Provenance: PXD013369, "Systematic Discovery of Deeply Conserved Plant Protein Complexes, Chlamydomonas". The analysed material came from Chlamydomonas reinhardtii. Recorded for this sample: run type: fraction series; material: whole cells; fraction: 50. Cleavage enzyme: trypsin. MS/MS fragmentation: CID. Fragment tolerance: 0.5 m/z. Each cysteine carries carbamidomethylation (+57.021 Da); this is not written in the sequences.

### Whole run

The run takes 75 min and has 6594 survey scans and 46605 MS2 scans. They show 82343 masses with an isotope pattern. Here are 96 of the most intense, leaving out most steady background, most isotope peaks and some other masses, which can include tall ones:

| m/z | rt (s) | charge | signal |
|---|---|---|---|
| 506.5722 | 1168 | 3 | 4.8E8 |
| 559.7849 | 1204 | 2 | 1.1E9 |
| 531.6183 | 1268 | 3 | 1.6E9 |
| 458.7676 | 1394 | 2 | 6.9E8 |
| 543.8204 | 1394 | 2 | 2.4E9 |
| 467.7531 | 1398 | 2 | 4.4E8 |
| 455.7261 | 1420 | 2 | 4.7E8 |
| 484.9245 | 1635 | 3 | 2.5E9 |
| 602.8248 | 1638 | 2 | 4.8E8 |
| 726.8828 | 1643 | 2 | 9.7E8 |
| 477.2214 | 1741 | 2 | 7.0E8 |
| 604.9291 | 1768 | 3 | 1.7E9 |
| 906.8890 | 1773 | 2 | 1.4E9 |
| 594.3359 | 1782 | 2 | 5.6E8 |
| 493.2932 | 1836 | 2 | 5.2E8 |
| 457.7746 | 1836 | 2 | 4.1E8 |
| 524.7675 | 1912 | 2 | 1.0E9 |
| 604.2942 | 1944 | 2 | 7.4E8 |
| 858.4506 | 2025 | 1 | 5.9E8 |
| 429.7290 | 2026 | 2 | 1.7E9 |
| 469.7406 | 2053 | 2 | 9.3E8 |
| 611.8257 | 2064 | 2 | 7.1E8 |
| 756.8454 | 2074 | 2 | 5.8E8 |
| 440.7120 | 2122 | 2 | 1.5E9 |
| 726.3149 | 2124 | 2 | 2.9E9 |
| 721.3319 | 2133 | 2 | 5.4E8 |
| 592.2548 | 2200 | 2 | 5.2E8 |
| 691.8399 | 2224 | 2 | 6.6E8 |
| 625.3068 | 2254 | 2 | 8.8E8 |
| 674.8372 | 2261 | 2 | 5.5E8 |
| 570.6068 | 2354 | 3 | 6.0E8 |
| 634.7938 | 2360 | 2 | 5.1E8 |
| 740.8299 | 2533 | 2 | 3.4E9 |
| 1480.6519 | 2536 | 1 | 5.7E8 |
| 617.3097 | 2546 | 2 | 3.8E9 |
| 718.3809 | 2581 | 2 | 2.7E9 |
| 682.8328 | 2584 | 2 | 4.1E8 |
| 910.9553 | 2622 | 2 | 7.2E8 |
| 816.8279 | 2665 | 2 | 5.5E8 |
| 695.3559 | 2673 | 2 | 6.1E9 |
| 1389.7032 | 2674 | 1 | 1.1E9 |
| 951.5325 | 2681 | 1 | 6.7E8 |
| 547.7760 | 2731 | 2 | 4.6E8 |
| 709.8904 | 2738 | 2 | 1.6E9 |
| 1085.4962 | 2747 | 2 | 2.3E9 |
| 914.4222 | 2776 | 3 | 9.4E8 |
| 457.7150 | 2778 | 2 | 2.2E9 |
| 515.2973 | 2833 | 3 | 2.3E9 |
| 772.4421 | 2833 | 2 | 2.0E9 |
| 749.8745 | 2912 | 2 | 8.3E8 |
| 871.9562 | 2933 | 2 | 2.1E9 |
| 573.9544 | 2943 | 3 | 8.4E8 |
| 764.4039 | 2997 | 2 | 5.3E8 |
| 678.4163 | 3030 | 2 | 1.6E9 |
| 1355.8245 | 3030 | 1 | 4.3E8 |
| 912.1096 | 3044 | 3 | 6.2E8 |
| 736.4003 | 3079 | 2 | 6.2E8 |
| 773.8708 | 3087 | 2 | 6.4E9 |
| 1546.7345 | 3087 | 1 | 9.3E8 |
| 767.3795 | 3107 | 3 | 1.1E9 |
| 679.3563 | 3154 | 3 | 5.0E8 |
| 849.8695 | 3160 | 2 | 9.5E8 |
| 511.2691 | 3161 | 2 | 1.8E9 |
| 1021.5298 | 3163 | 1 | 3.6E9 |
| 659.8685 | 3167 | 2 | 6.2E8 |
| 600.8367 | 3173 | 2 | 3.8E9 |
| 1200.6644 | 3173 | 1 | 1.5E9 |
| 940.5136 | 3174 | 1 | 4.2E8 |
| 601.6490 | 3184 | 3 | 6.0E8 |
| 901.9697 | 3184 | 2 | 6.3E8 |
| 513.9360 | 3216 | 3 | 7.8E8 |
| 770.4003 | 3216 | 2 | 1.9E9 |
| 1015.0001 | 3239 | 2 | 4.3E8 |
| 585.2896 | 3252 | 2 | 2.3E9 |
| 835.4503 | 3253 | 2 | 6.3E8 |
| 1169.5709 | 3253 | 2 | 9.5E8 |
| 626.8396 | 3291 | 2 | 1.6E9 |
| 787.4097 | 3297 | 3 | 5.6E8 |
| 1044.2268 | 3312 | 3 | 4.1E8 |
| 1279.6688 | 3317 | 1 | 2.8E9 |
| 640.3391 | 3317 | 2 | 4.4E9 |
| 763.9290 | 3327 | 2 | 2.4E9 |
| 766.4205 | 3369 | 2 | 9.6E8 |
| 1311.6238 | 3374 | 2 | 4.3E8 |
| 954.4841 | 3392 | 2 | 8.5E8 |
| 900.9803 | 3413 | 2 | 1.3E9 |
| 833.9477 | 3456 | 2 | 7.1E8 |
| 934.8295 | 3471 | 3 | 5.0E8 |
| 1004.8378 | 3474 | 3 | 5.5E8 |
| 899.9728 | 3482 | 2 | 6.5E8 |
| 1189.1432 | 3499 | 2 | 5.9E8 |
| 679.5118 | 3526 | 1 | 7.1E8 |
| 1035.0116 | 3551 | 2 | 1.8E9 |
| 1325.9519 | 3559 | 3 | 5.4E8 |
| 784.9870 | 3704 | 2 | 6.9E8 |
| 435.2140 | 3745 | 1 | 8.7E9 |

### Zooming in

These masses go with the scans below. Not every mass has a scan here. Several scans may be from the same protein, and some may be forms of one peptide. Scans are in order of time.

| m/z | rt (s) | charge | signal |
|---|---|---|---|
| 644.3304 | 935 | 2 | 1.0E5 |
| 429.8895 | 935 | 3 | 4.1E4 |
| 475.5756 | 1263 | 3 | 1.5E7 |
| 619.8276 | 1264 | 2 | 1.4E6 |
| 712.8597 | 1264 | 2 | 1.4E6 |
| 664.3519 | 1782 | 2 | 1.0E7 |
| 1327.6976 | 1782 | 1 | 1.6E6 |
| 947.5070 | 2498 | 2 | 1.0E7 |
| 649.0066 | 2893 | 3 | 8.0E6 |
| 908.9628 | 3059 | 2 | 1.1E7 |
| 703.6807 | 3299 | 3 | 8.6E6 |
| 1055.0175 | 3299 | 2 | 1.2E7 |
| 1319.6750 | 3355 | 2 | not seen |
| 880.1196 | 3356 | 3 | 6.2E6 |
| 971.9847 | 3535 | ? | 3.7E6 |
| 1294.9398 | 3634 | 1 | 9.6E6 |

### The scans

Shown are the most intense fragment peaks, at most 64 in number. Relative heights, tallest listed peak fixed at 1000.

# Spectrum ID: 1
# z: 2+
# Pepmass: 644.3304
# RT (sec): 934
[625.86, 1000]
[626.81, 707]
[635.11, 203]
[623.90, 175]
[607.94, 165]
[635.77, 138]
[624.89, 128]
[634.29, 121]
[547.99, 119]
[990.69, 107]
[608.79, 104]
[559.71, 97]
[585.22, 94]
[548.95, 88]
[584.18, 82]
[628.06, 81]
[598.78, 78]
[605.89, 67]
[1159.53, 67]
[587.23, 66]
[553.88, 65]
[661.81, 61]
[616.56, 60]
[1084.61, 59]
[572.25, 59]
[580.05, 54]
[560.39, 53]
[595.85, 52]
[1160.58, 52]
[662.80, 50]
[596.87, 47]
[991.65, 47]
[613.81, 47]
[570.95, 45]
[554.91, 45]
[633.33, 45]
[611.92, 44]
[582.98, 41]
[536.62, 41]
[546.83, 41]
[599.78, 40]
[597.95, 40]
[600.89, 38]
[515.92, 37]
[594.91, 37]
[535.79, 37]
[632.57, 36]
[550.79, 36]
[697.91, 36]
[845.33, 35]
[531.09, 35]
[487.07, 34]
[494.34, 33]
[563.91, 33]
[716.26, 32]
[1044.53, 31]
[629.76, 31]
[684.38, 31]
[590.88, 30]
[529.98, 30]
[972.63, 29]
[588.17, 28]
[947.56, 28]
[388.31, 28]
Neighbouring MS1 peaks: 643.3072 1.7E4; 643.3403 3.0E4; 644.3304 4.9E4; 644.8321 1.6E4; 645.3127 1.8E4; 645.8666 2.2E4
Possible identities: {"KDAQEAQEALGK": "high"}
Explained peaks:
y4	388.31
b5	572.25
precursor-H2O²⁺	635.11
y7	716.26
y8	845.33
y10	1044.53
b10	1084.61
y11	1159.53
y11 iso1	1160.58

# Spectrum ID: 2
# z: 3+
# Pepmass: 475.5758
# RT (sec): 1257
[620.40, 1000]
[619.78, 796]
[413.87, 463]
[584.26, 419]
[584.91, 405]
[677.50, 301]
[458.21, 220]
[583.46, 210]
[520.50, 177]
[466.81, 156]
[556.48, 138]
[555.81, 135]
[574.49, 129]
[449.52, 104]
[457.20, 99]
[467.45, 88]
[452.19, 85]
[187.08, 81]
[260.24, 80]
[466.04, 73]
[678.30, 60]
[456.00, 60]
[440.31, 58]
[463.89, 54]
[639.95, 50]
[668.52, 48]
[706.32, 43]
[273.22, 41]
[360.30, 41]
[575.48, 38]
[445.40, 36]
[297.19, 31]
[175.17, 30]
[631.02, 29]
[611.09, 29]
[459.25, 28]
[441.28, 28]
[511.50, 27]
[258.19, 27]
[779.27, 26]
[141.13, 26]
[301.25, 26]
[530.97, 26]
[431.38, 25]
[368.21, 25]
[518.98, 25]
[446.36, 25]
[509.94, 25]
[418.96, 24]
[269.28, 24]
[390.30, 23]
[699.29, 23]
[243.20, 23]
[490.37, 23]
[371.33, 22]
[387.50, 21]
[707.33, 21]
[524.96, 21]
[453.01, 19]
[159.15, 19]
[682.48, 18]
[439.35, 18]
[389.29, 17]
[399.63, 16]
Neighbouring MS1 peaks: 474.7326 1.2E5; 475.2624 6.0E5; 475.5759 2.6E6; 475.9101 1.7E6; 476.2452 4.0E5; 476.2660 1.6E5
Possible identities: {"ADAGAEHLRDELK": "high"}
Explained peaks:
b2	187.08
y2	260.24
y3	389.29
y11³⁺	413.87
y12³⁺ or b9-H2O²⁺	452.19
y7²⁺	456.00
y8²⁺	520.50
y9²⁺	555.81
b11-H2O²⁺	574.49
b11²⁺	583.46
y10²⁺	584.26
y11²⁺	619.78
b12²⁺	639.95
y12²⁺	677.50

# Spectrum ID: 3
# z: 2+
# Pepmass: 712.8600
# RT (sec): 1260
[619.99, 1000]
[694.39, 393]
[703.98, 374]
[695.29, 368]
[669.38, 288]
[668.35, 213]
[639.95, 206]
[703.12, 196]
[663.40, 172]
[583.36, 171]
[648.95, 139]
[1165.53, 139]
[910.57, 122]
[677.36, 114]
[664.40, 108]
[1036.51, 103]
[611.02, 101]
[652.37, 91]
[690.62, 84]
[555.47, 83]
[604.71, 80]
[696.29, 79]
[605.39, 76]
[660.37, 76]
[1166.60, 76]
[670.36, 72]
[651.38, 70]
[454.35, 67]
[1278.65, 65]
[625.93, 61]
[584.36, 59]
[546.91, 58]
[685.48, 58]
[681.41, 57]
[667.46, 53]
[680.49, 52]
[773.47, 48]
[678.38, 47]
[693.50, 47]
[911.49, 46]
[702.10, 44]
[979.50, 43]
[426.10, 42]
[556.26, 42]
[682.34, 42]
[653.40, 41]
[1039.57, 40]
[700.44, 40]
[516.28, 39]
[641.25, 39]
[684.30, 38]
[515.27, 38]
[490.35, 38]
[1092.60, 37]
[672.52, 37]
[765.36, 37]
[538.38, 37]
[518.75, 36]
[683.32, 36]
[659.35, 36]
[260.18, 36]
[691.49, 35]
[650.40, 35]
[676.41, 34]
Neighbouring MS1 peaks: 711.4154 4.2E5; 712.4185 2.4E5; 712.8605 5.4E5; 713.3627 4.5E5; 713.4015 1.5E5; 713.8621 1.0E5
Same neutral mass as scan 2, at another charge and at about the same time. Shared peaks include that scan's b11²⁺, b12²⁺, y2, y11²⁺ and y12²⁺.
Possible identities: {"ADAGAEHLRDELK": "high"}
Explained peaks:
y2	260.18
b6	515.27
b11²⁺	583.36
y11-H2O²⁺	611.02
y11²⁺	619.99
b12²⁺	639.95
b7	652.37
b7 iso1	653.40
y5	660.37
y12-H2O²⁺	668.35
y12²⁺	677.36
precursor-H2O²⁺	703.98
b8	765.36
y6	773.47
y7	910.57
y7 iso1	911.49
b10	1036.51
y8	1039.57
y9-H2O	1092.60
b11	1165.53
b11 iso1	1166.60
b12	1278.65

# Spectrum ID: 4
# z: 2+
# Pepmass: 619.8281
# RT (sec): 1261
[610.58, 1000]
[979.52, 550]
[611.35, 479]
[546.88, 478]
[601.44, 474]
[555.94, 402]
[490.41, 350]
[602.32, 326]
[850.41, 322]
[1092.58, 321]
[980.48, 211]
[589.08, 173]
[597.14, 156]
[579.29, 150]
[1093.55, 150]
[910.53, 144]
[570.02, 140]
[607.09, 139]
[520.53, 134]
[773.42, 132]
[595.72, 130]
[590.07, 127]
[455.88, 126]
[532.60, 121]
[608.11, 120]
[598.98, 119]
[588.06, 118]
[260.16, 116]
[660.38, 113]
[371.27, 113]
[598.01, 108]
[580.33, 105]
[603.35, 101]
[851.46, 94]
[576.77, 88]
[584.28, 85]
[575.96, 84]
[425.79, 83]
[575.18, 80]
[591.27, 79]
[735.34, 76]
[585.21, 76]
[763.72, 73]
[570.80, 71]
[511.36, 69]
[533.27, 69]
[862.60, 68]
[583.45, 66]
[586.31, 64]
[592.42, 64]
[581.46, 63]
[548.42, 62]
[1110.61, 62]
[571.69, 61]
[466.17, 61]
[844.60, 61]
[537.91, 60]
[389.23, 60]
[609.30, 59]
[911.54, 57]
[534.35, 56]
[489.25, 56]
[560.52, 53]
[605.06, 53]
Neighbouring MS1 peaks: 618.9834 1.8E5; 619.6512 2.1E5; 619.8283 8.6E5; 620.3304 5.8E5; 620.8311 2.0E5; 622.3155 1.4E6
Against scan 3, this peptide measures about 186.06 Da lighter. The two peak together, so the shorter may have broken off the longer in the ion source. The peaks in common include scan 3's y2, y5, y6 and y7. Moved by the same mass, divided by the ion's charge: that scan's b7 to 466.17 (b5 here), b8 to 579.29 (b6 here), b10 to 850.41 (b8 here), b11 to 979.52 (b9 here), b11²⁺ to 490.41 (b9²⁺ here).
Possible identities: {"AGAEHLRDELK": "high"}
Explained peaks:
y2	260.16
y3-H2O	371.27
y3	389.23
b8²⁺	425.79
y7²⁺	455.88
b5	466.17
b9²⁺	490.41
y8²⁺	520.53
b10²⁺ or y9-H2O²⁺	546.88
y9²⁺	555.94
b6	579.29
y10²⁺	584.28
precursor-H2O²⁺	610.58
y5	660.38
b7	735.34
y6	773.42
b8	850.41
b8 iso1	851.46
y7	910.53
y7 iso1	911.54
b9	979.52
b9 iso1	980.48
b10	1092.58
y9	1110.61

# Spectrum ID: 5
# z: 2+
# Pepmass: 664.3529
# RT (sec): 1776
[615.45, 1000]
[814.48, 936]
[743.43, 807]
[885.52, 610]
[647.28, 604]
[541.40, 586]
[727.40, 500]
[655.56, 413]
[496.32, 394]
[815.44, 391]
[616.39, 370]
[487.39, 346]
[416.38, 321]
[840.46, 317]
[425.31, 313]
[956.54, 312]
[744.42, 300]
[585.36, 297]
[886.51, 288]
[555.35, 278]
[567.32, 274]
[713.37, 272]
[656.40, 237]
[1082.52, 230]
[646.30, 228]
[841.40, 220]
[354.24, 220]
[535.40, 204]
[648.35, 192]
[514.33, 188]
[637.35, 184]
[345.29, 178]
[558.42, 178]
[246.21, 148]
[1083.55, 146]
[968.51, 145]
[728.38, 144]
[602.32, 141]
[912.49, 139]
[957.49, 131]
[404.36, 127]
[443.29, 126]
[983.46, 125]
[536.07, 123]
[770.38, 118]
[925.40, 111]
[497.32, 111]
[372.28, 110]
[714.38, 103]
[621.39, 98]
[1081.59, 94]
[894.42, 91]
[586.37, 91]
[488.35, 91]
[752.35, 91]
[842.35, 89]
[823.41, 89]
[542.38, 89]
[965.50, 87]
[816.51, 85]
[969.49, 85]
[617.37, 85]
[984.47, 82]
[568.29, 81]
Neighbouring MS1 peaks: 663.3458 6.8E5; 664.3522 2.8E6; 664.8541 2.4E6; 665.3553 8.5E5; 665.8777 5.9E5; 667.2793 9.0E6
Possible identities: {"EELAAAQGAAAVAR": "high"}
Explained peaks:
y2	246.21
y3	345.29
b3-H2O	354.24
b3 or y8²⁺	372.28
y4	416.38
b4-H2O	425.31
b4 or y10²⁺	443.29
y5	487.39
y5 iso1	488.35
b5-H2O	496.32
b5-H2O iso1	497.32
b5	514.33
y12²⁺	535.40
y6	558.42
b6-H2O	567.32
b6-H2O iso1	568.29
b6	585.36
b6 iso1	586.37
y7	615.45
y7 iso1	616.39
precursor-H2O²⁺	655.56
b7	713.37
b7 iso1	714.38
y8	743.43
y8 iso1	744.42
b8-H2O	752.35
b8	770.38
y9	814.48
y9 iso1	815.44
b9-H2O	823.41
y10	885.52
y10 iso1	886.51
b10-H2O	894.42
b10	912.49
y11	956.54
y11 iso1	957.49
b11-H2O	965.50
b11	983.46
b11 iso1	984.47
b12	1082.52
b12 iso1	1083.55

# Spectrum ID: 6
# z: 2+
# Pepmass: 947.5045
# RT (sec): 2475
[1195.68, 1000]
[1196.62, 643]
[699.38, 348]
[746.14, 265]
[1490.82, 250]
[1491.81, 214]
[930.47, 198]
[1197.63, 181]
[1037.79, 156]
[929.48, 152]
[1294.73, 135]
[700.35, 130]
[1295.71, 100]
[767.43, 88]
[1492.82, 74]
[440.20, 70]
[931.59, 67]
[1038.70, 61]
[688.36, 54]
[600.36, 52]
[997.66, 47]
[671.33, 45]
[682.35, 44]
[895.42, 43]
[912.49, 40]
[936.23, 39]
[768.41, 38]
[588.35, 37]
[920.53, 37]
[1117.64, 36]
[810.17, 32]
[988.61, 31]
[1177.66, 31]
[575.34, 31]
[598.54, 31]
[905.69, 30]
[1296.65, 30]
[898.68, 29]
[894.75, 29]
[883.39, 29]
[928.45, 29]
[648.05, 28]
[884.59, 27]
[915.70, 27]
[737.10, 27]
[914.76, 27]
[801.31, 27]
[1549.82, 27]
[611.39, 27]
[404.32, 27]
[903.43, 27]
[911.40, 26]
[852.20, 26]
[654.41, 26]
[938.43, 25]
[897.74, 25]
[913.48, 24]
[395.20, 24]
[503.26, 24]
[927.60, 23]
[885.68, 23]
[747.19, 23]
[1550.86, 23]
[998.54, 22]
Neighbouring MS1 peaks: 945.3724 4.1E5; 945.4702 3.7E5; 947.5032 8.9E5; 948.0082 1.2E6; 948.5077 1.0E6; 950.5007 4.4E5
Possible identities: {"GFAQPVVPTPNPATATPTK": "fairly high"}
Explained peaks:
b4	404.32
y12²⁺	598.54
y13²⁺	648.05
b7-NH3	682.35
b7	699.38
b7 iso1	700.35
y15²⁺	746.14
y16²⁺	810.17
y9-NH3	883.39
y10	997.66
y10 iso1	998.54
y12	1195.68
y12 iso1	1196.62
y13	1294.73
y13 iso1	1295.71
y15	1490.82
y15 iso1	1491.81
b16	1549.82
b16 iso1	1550.86

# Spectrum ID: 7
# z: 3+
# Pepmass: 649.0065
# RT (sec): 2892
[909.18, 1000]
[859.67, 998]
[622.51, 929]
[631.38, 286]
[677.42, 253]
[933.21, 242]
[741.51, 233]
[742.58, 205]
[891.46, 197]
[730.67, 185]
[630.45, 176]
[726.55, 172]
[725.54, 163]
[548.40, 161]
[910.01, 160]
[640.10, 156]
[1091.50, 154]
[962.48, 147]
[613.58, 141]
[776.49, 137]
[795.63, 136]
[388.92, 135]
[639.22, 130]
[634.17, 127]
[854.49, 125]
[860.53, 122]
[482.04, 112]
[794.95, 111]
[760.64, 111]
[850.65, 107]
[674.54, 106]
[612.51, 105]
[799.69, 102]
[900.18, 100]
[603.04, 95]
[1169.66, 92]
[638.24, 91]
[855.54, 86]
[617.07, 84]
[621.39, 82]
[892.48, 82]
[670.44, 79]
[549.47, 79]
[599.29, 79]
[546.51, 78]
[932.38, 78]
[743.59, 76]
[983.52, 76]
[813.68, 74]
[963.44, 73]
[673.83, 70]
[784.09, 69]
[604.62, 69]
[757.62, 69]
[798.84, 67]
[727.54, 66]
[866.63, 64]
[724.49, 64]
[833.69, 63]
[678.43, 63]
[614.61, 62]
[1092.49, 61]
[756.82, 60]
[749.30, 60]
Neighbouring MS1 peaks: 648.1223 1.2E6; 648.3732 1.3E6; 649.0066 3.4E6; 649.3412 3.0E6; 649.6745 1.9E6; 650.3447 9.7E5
Possible identities: {"KVEELAAIEADVENMRK": "high"}
Explained peaks:
y6²⁺	388.92
y8²⁺	482.04
y9²⁺	546.51
y4	548.40
y4 iso1	549.47
b5	599.29
y10²⁺	603.04
y11²⁺	638.24
b6	670.44
y12²⁺	673.83
y5	677.42
y5 iso1	678.43
b7-NH3	724.49
y13²⁺	730.67
b7	741.51
y6	776.49
y14²⁺	794.95
y15-H2O²⁺	850.65
b8	854.49
b8 iso1	855.54
y15²⁺	859.67
y7	891.46
y7 iso1	892.48
b16²⁺ or y16-H2O²⁺	900.18
y16²⁺	909.18
y8	962.48
y8 iso1	963.44
b9	983.52
y9	1091.50
y9 iso1	1092.49
b11	1169.66

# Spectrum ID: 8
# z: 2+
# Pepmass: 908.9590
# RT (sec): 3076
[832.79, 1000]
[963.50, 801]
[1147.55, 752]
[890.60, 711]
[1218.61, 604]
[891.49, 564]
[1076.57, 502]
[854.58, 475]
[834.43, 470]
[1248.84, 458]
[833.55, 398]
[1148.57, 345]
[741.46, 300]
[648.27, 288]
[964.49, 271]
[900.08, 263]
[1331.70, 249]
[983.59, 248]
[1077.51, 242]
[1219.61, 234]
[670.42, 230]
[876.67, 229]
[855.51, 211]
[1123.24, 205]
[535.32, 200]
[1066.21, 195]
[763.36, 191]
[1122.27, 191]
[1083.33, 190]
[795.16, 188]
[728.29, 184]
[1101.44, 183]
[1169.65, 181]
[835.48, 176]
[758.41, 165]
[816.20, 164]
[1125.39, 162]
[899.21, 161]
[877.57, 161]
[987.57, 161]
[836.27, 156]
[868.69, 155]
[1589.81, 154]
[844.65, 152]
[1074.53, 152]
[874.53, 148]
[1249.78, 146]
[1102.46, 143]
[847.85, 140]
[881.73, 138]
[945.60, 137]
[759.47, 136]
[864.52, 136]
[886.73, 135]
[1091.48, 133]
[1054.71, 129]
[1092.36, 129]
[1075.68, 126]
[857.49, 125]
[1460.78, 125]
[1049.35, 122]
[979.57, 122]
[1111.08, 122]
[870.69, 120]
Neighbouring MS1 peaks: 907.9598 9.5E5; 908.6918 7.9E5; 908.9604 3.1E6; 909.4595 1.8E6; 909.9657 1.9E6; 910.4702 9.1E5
Against scan 7, this peptide measures about 128.09 Da lighter. Recurring here: scan 7's b6, b7, b8, b9 and b11. Moved by the same mass: scan 7's y6 to 648.27 (y5 here), y7 to 763.36 (y6 here), y8 to 834.43 (y7 here), y9 to 963.50 (y8 here).
Possible identities: {"KVEELAAIEADVENMR": "high"}
Explained peaks:
y5	648.27
b6	670.42
b7	741.46
y6	763.36
y7	834.43
y7 iso1	835.48
b8	854.58
b8 iso1	855.51
precursor-H2O²⁺	900.08
y8	963.50
y8 iso1	964.49
b9	983.59
b10	1054.71
y9	1076.57
y9 iso1	1077.51
y10	1147.55
y10 iso1	1148.57
b11	1169.65
y11	1218.61
y11 iso1	1219.61
y12	1331.70
y13	1460.78
y14	1589.81

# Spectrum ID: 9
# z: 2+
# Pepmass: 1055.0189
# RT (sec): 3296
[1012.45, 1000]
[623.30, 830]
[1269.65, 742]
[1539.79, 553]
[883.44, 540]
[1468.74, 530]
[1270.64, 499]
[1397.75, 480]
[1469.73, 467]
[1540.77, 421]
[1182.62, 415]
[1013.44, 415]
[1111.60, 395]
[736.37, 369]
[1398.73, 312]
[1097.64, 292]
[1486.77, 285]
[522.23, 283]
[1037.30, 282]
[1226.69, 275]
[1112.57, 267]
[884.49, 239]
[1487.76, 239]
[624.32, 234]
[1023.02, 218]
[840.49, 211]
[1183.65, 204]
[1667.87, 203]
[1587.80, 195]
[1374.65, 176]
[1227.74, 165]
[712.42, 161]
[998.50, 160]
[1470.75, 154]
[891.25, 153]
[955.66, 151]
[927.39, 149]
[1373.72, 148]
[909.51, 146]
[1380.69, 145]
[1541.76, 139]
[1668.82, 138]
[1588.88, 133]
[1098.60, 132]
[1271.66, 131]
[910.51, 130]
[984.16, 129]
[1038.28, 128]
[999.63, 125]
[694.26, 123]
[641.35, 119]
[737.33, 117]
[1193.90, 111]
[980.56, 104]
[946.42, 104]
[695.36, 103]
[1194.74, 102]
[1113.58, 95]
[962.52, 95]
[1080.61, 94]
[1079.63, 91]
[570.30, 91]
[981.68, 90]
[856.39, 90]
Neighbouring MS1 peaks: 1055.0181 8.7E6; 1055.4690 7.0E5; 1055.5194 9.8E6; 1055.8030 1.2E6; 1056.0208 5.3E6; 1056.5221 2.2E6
Possible identities: {"EAQLQAAQSAVEFLTSQCK": "high"}
Explained peaks:
y4	522.23
b5	570.30
y5	623.30
b6	641.35
b7	712.42
y6	736.37
y6 iso1	737.33
b8	840.49
y7	883.44
y7 iso1	884.49
y16²⁺	891.25
b9-H2O	909.51
b9	927.39
b10-H2O	980.56
b10	998.50
b10 iso1	999.63
y8	1012.45
y8 iso1	1013.44
b11-H2O	1079.63
b11-NH3	1080.61
b11	1097.64
b11 iso1	1098.60
y9	1111.60
y9 iso1	1112.57
y10	1182.62
y10 iso1	1183.65
b12	1226.69
b12 iso1	1227.74
y11	1269.65
y11 iso1	1270.64
b13	1373.72
y12-NH3	1380.69
y12	1397.75
y12 iso1	1398.73
y13	1468.74
y13 iso1	1469.73
b14	1486.77
b14 iso1	1487.76
y14	1539.79
y14 iso1	1540.77
b15	1587.80
b15 iso1	1588.88
y15	1667.87
y15 iso1	1668.82

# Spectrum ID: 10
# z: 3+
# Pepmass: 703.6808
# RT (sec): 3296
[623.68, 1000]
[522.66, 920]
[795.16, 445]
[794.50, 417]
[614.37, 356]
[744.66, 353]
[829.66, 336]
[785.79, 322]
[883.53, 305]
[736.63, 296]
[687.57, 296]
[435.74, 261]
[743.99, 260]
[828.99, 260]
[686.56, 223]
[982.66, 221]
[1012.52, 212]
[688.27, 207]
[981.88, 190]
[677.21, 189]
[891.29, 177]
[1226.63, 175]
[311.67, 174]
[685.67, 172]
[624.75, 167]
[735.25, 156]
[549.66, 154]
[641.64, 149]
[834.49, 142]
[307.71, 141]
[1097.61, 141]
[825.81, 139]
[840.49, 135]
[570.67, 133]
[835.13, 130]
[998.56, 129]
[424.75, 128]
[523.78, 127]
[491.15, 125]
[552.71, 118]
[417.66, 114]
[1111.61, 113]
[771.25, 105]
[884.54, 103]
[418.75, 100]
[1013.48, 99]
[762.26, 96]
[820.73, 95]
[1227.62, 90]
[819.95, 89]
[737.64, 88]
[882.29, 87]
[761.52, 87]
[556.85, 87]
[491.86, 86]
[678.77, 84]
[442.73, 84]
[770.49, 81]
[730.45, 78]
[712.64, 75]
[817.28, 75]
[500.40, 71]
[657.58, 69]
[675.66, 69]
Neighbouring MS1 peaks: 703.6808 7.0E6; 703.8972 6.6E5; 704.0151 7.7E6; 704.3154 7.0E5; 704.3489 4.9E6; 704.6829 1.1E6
Same neutral mass as scan 9, at another charge and at about the same time. Recurring here: that scan's b12, y4, y5, y6, y7, y8, y9 and y16²⁺.
Possible identities: {"EAQLQAAQSAVEFLTSQCK": "high"}
Explained peaks:
y4	522.66
y4 iso1	523.78
b11²⁺	549.66
y5	623.68
y5 iso1	624.75
b6	641.64
b13²⁺	687.57
b7	712.64
y13²⁺ or b14-H2O²⁺	735.25
y6	736.63
y6 iso1	737.64
b14²⁺	743.99
y14²⁺	770.49
b15-H2O²⁺	785.79
b15²⁺	794.50
y15²⁺	834.49
b8	840.49
y7	883.53
y7 iso1	884.54
y16²⁺	891.29
b10	998.56
y8	1012.52
y8 iso1	1013.48
b11	1097.61
y9	1111.61
b12	1226.63
b12 iso1	1227.62

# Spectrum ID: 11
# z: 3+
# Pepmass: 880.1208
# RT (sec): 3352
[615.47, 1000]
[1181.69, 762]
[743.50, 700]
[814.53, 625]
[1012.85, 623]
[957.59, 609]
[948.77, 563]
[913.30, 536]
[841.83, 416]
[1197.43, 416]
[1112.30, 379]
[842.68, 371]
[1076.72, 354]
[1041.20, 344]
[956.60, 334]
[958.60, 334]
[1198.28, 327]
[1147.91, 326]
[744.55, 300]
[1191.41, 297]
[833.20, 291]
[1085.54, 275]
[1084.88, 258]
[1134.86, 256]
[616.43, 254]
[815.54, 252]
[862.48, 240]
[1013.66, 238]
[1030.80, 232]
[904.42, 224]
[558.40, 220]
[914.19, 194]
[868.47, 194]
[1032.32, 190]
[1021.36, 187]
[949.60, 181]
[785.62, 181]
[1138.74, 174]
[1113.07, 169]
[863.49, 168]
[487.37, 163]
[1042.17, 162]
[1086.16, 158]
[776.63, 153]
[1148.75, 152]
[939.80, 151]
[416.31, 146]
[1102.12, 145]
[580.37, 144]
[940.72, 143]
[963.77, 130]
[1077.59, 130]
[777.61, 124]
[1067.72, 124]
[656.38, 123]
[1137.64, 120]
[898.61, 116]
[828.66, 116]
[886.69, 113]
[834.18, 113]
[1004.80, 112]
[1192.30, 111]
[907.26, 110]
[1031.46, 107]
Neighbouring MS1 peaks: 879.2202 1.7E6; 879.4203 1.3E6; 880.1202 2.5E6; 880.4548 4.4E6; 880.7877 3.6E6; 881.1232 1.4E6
Relative to scan 5, this peptide measures about 1310.65 Da heavier. Shared peaks include that scan's y4, y5, y6, y7, y8, y9 and y11.
Possible identities: {"EQLVQDLEEAREELAAAQGAAAVAR": "high"}
Explained peaks:
y4	416.31
y5	487.37
y6	558.40
b5-H2O	580.37
y7	615.47
y7 iso1	616.43
b11²⁺	656.38
y8	743.50
y8 iso1	744.55
b13-H2O²⁺	776.63
b13²⁺	785.62
y9	814.53
y9 iso1	815.54
b15-H2O²⁺ or y10-NH3	868.47
y18²⁺	907.26
b16²⁺	913.30
b17²⁺	948.77
y11	956.60
y19²⁺	963.77
b18²⁺	1012.85
y20²⁺	1021.36
b19²⁺	1041.20
b20-H2O²⁺	1067.72
b20²⁺	1076.72
b21²⁺	1112.30
y22²⁺	1134.86
b10-H2O	1137.64
b22-H2O²⁺	1138.74
b22²⁺	1147.91
y23²⁺	1191.41
b23²⁺	1197.43

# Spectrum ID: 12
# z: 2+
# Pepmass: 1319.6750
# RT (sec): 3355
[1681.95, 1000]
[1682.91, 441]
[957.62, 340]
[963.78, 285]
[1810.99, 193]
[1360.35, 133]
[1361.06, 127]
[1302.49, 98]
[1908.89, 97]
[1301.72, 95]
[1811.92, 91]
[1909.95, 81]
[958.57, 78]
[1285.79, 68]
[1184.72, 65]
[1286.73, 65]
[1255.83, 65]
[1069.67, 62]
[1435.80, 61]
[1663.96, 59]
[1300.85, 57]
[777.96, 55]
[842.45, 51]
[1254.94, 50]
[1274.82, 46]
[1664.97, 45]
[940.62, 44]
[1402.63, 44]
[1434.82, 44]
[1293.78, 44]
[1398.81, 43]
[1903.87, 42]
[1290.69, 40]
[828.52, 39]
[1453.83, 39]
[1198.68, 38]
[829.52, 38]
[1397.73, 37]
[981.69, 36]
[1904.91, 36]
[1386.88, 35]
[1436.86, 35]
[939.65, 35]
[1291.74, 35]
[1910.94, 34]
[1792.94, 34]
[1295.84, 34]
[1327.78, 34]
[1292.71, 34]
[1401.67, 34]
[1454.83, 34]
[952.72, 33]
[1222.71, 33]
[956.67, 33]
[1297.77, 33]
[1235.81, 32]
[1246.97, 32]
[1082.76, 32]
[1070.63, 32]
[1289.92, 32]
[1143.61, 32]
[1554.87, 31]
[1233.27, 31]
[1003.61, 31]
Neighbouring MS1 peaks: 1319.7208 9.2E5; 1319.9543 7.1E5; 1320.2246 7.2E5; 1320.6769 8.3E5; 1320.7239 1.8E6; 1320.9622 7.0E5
Possible identities: {"EQLVQDLEEAREELAAAQGAAAVAR": "fairly high"}
Explained peaks:
y16²⁺	777.96
y11	956.67
y19²⁺	963.78
y12	1069.67
y12 iso1	1070.63
y13	1198.68
b11-H2O	1293.78
y14	1327.78
y16	1554.87
y19-NH3	1908.89
y19-NH3 iso1	1909.95

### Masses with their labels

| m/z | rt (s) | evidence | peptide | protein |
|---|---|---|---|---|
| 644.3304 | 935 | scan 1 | KDAQEAQEALGK | Uncharacterized protein (A0A2K3CQA7) |
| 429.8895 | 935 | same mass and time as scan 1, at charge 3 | KDAQEAQEALGK | Uncharacterized protein (A0A2K3CQA7) |
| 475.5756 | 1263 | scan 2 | ADAGAEHLRDELK | Uncharacterized protein (A0A2K3CQA7) |
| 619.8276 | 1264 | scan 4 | AGAEHLRDELK | Uncharacterized protein (A0A2K3CQA7) |
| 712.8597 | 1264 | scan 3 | ADAGAEHLRDELK | Uncharacterized protein (A0A2K3CQA7) |
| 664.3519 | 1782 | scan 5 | EELAAAQGAAAVAR | Uncharacterized protein (A0A2K3CQA7) |
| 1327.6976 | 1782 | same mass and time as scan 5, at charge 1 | EELAAAQGAAAVAR | Uncharacterized protein (A0A2K3CQA7) |
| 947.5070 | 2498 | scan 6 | GFAQPVVPTPNPATATPTK | Uncharacterized protein (A0A2K3CQA7) |
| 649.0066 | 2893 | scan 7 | KVEELAAIEADVENMRK | Uncharacterized protein (A0A2K3CQA7) |
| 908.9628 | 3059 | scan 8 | KVEELAAIEADVENMR | Uncharacterized protein (A0A2K3CQA7) |
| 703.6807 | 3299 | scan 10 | EAQLQAAQSAVEFLTSQCK | Uncharacterized protein (A0A2K3CQA7) |
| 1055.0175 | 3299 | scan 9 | EAQLQAAQSAVEFLTSQCK | Uncharacterized protein (A0A2K3CQA7) |
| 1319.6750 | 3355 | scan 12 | EQLVQDLEEAREELAAAQGAAAVAR | Uncharacterized protein (A0A2K3CQA7) |
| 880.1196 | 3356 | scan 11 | EQLVQDLEEAREELAAAQGAAAVAR | Uncharacterized protein (A0A2K3CQA7) |
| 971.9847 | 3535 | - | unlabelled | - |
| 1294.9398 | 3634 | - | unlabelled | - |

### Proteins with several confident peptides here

- Scans 1, 2, 3, 4, 5, 6, 7, 8, 9, 10, 11 and 12: 9 peptides of Uncharacterized protein (CHLRE_17g720450v5, A0A2K3CQA7). These scans cover residues 167-220, 243-274 and 291-309 of its 996 residues.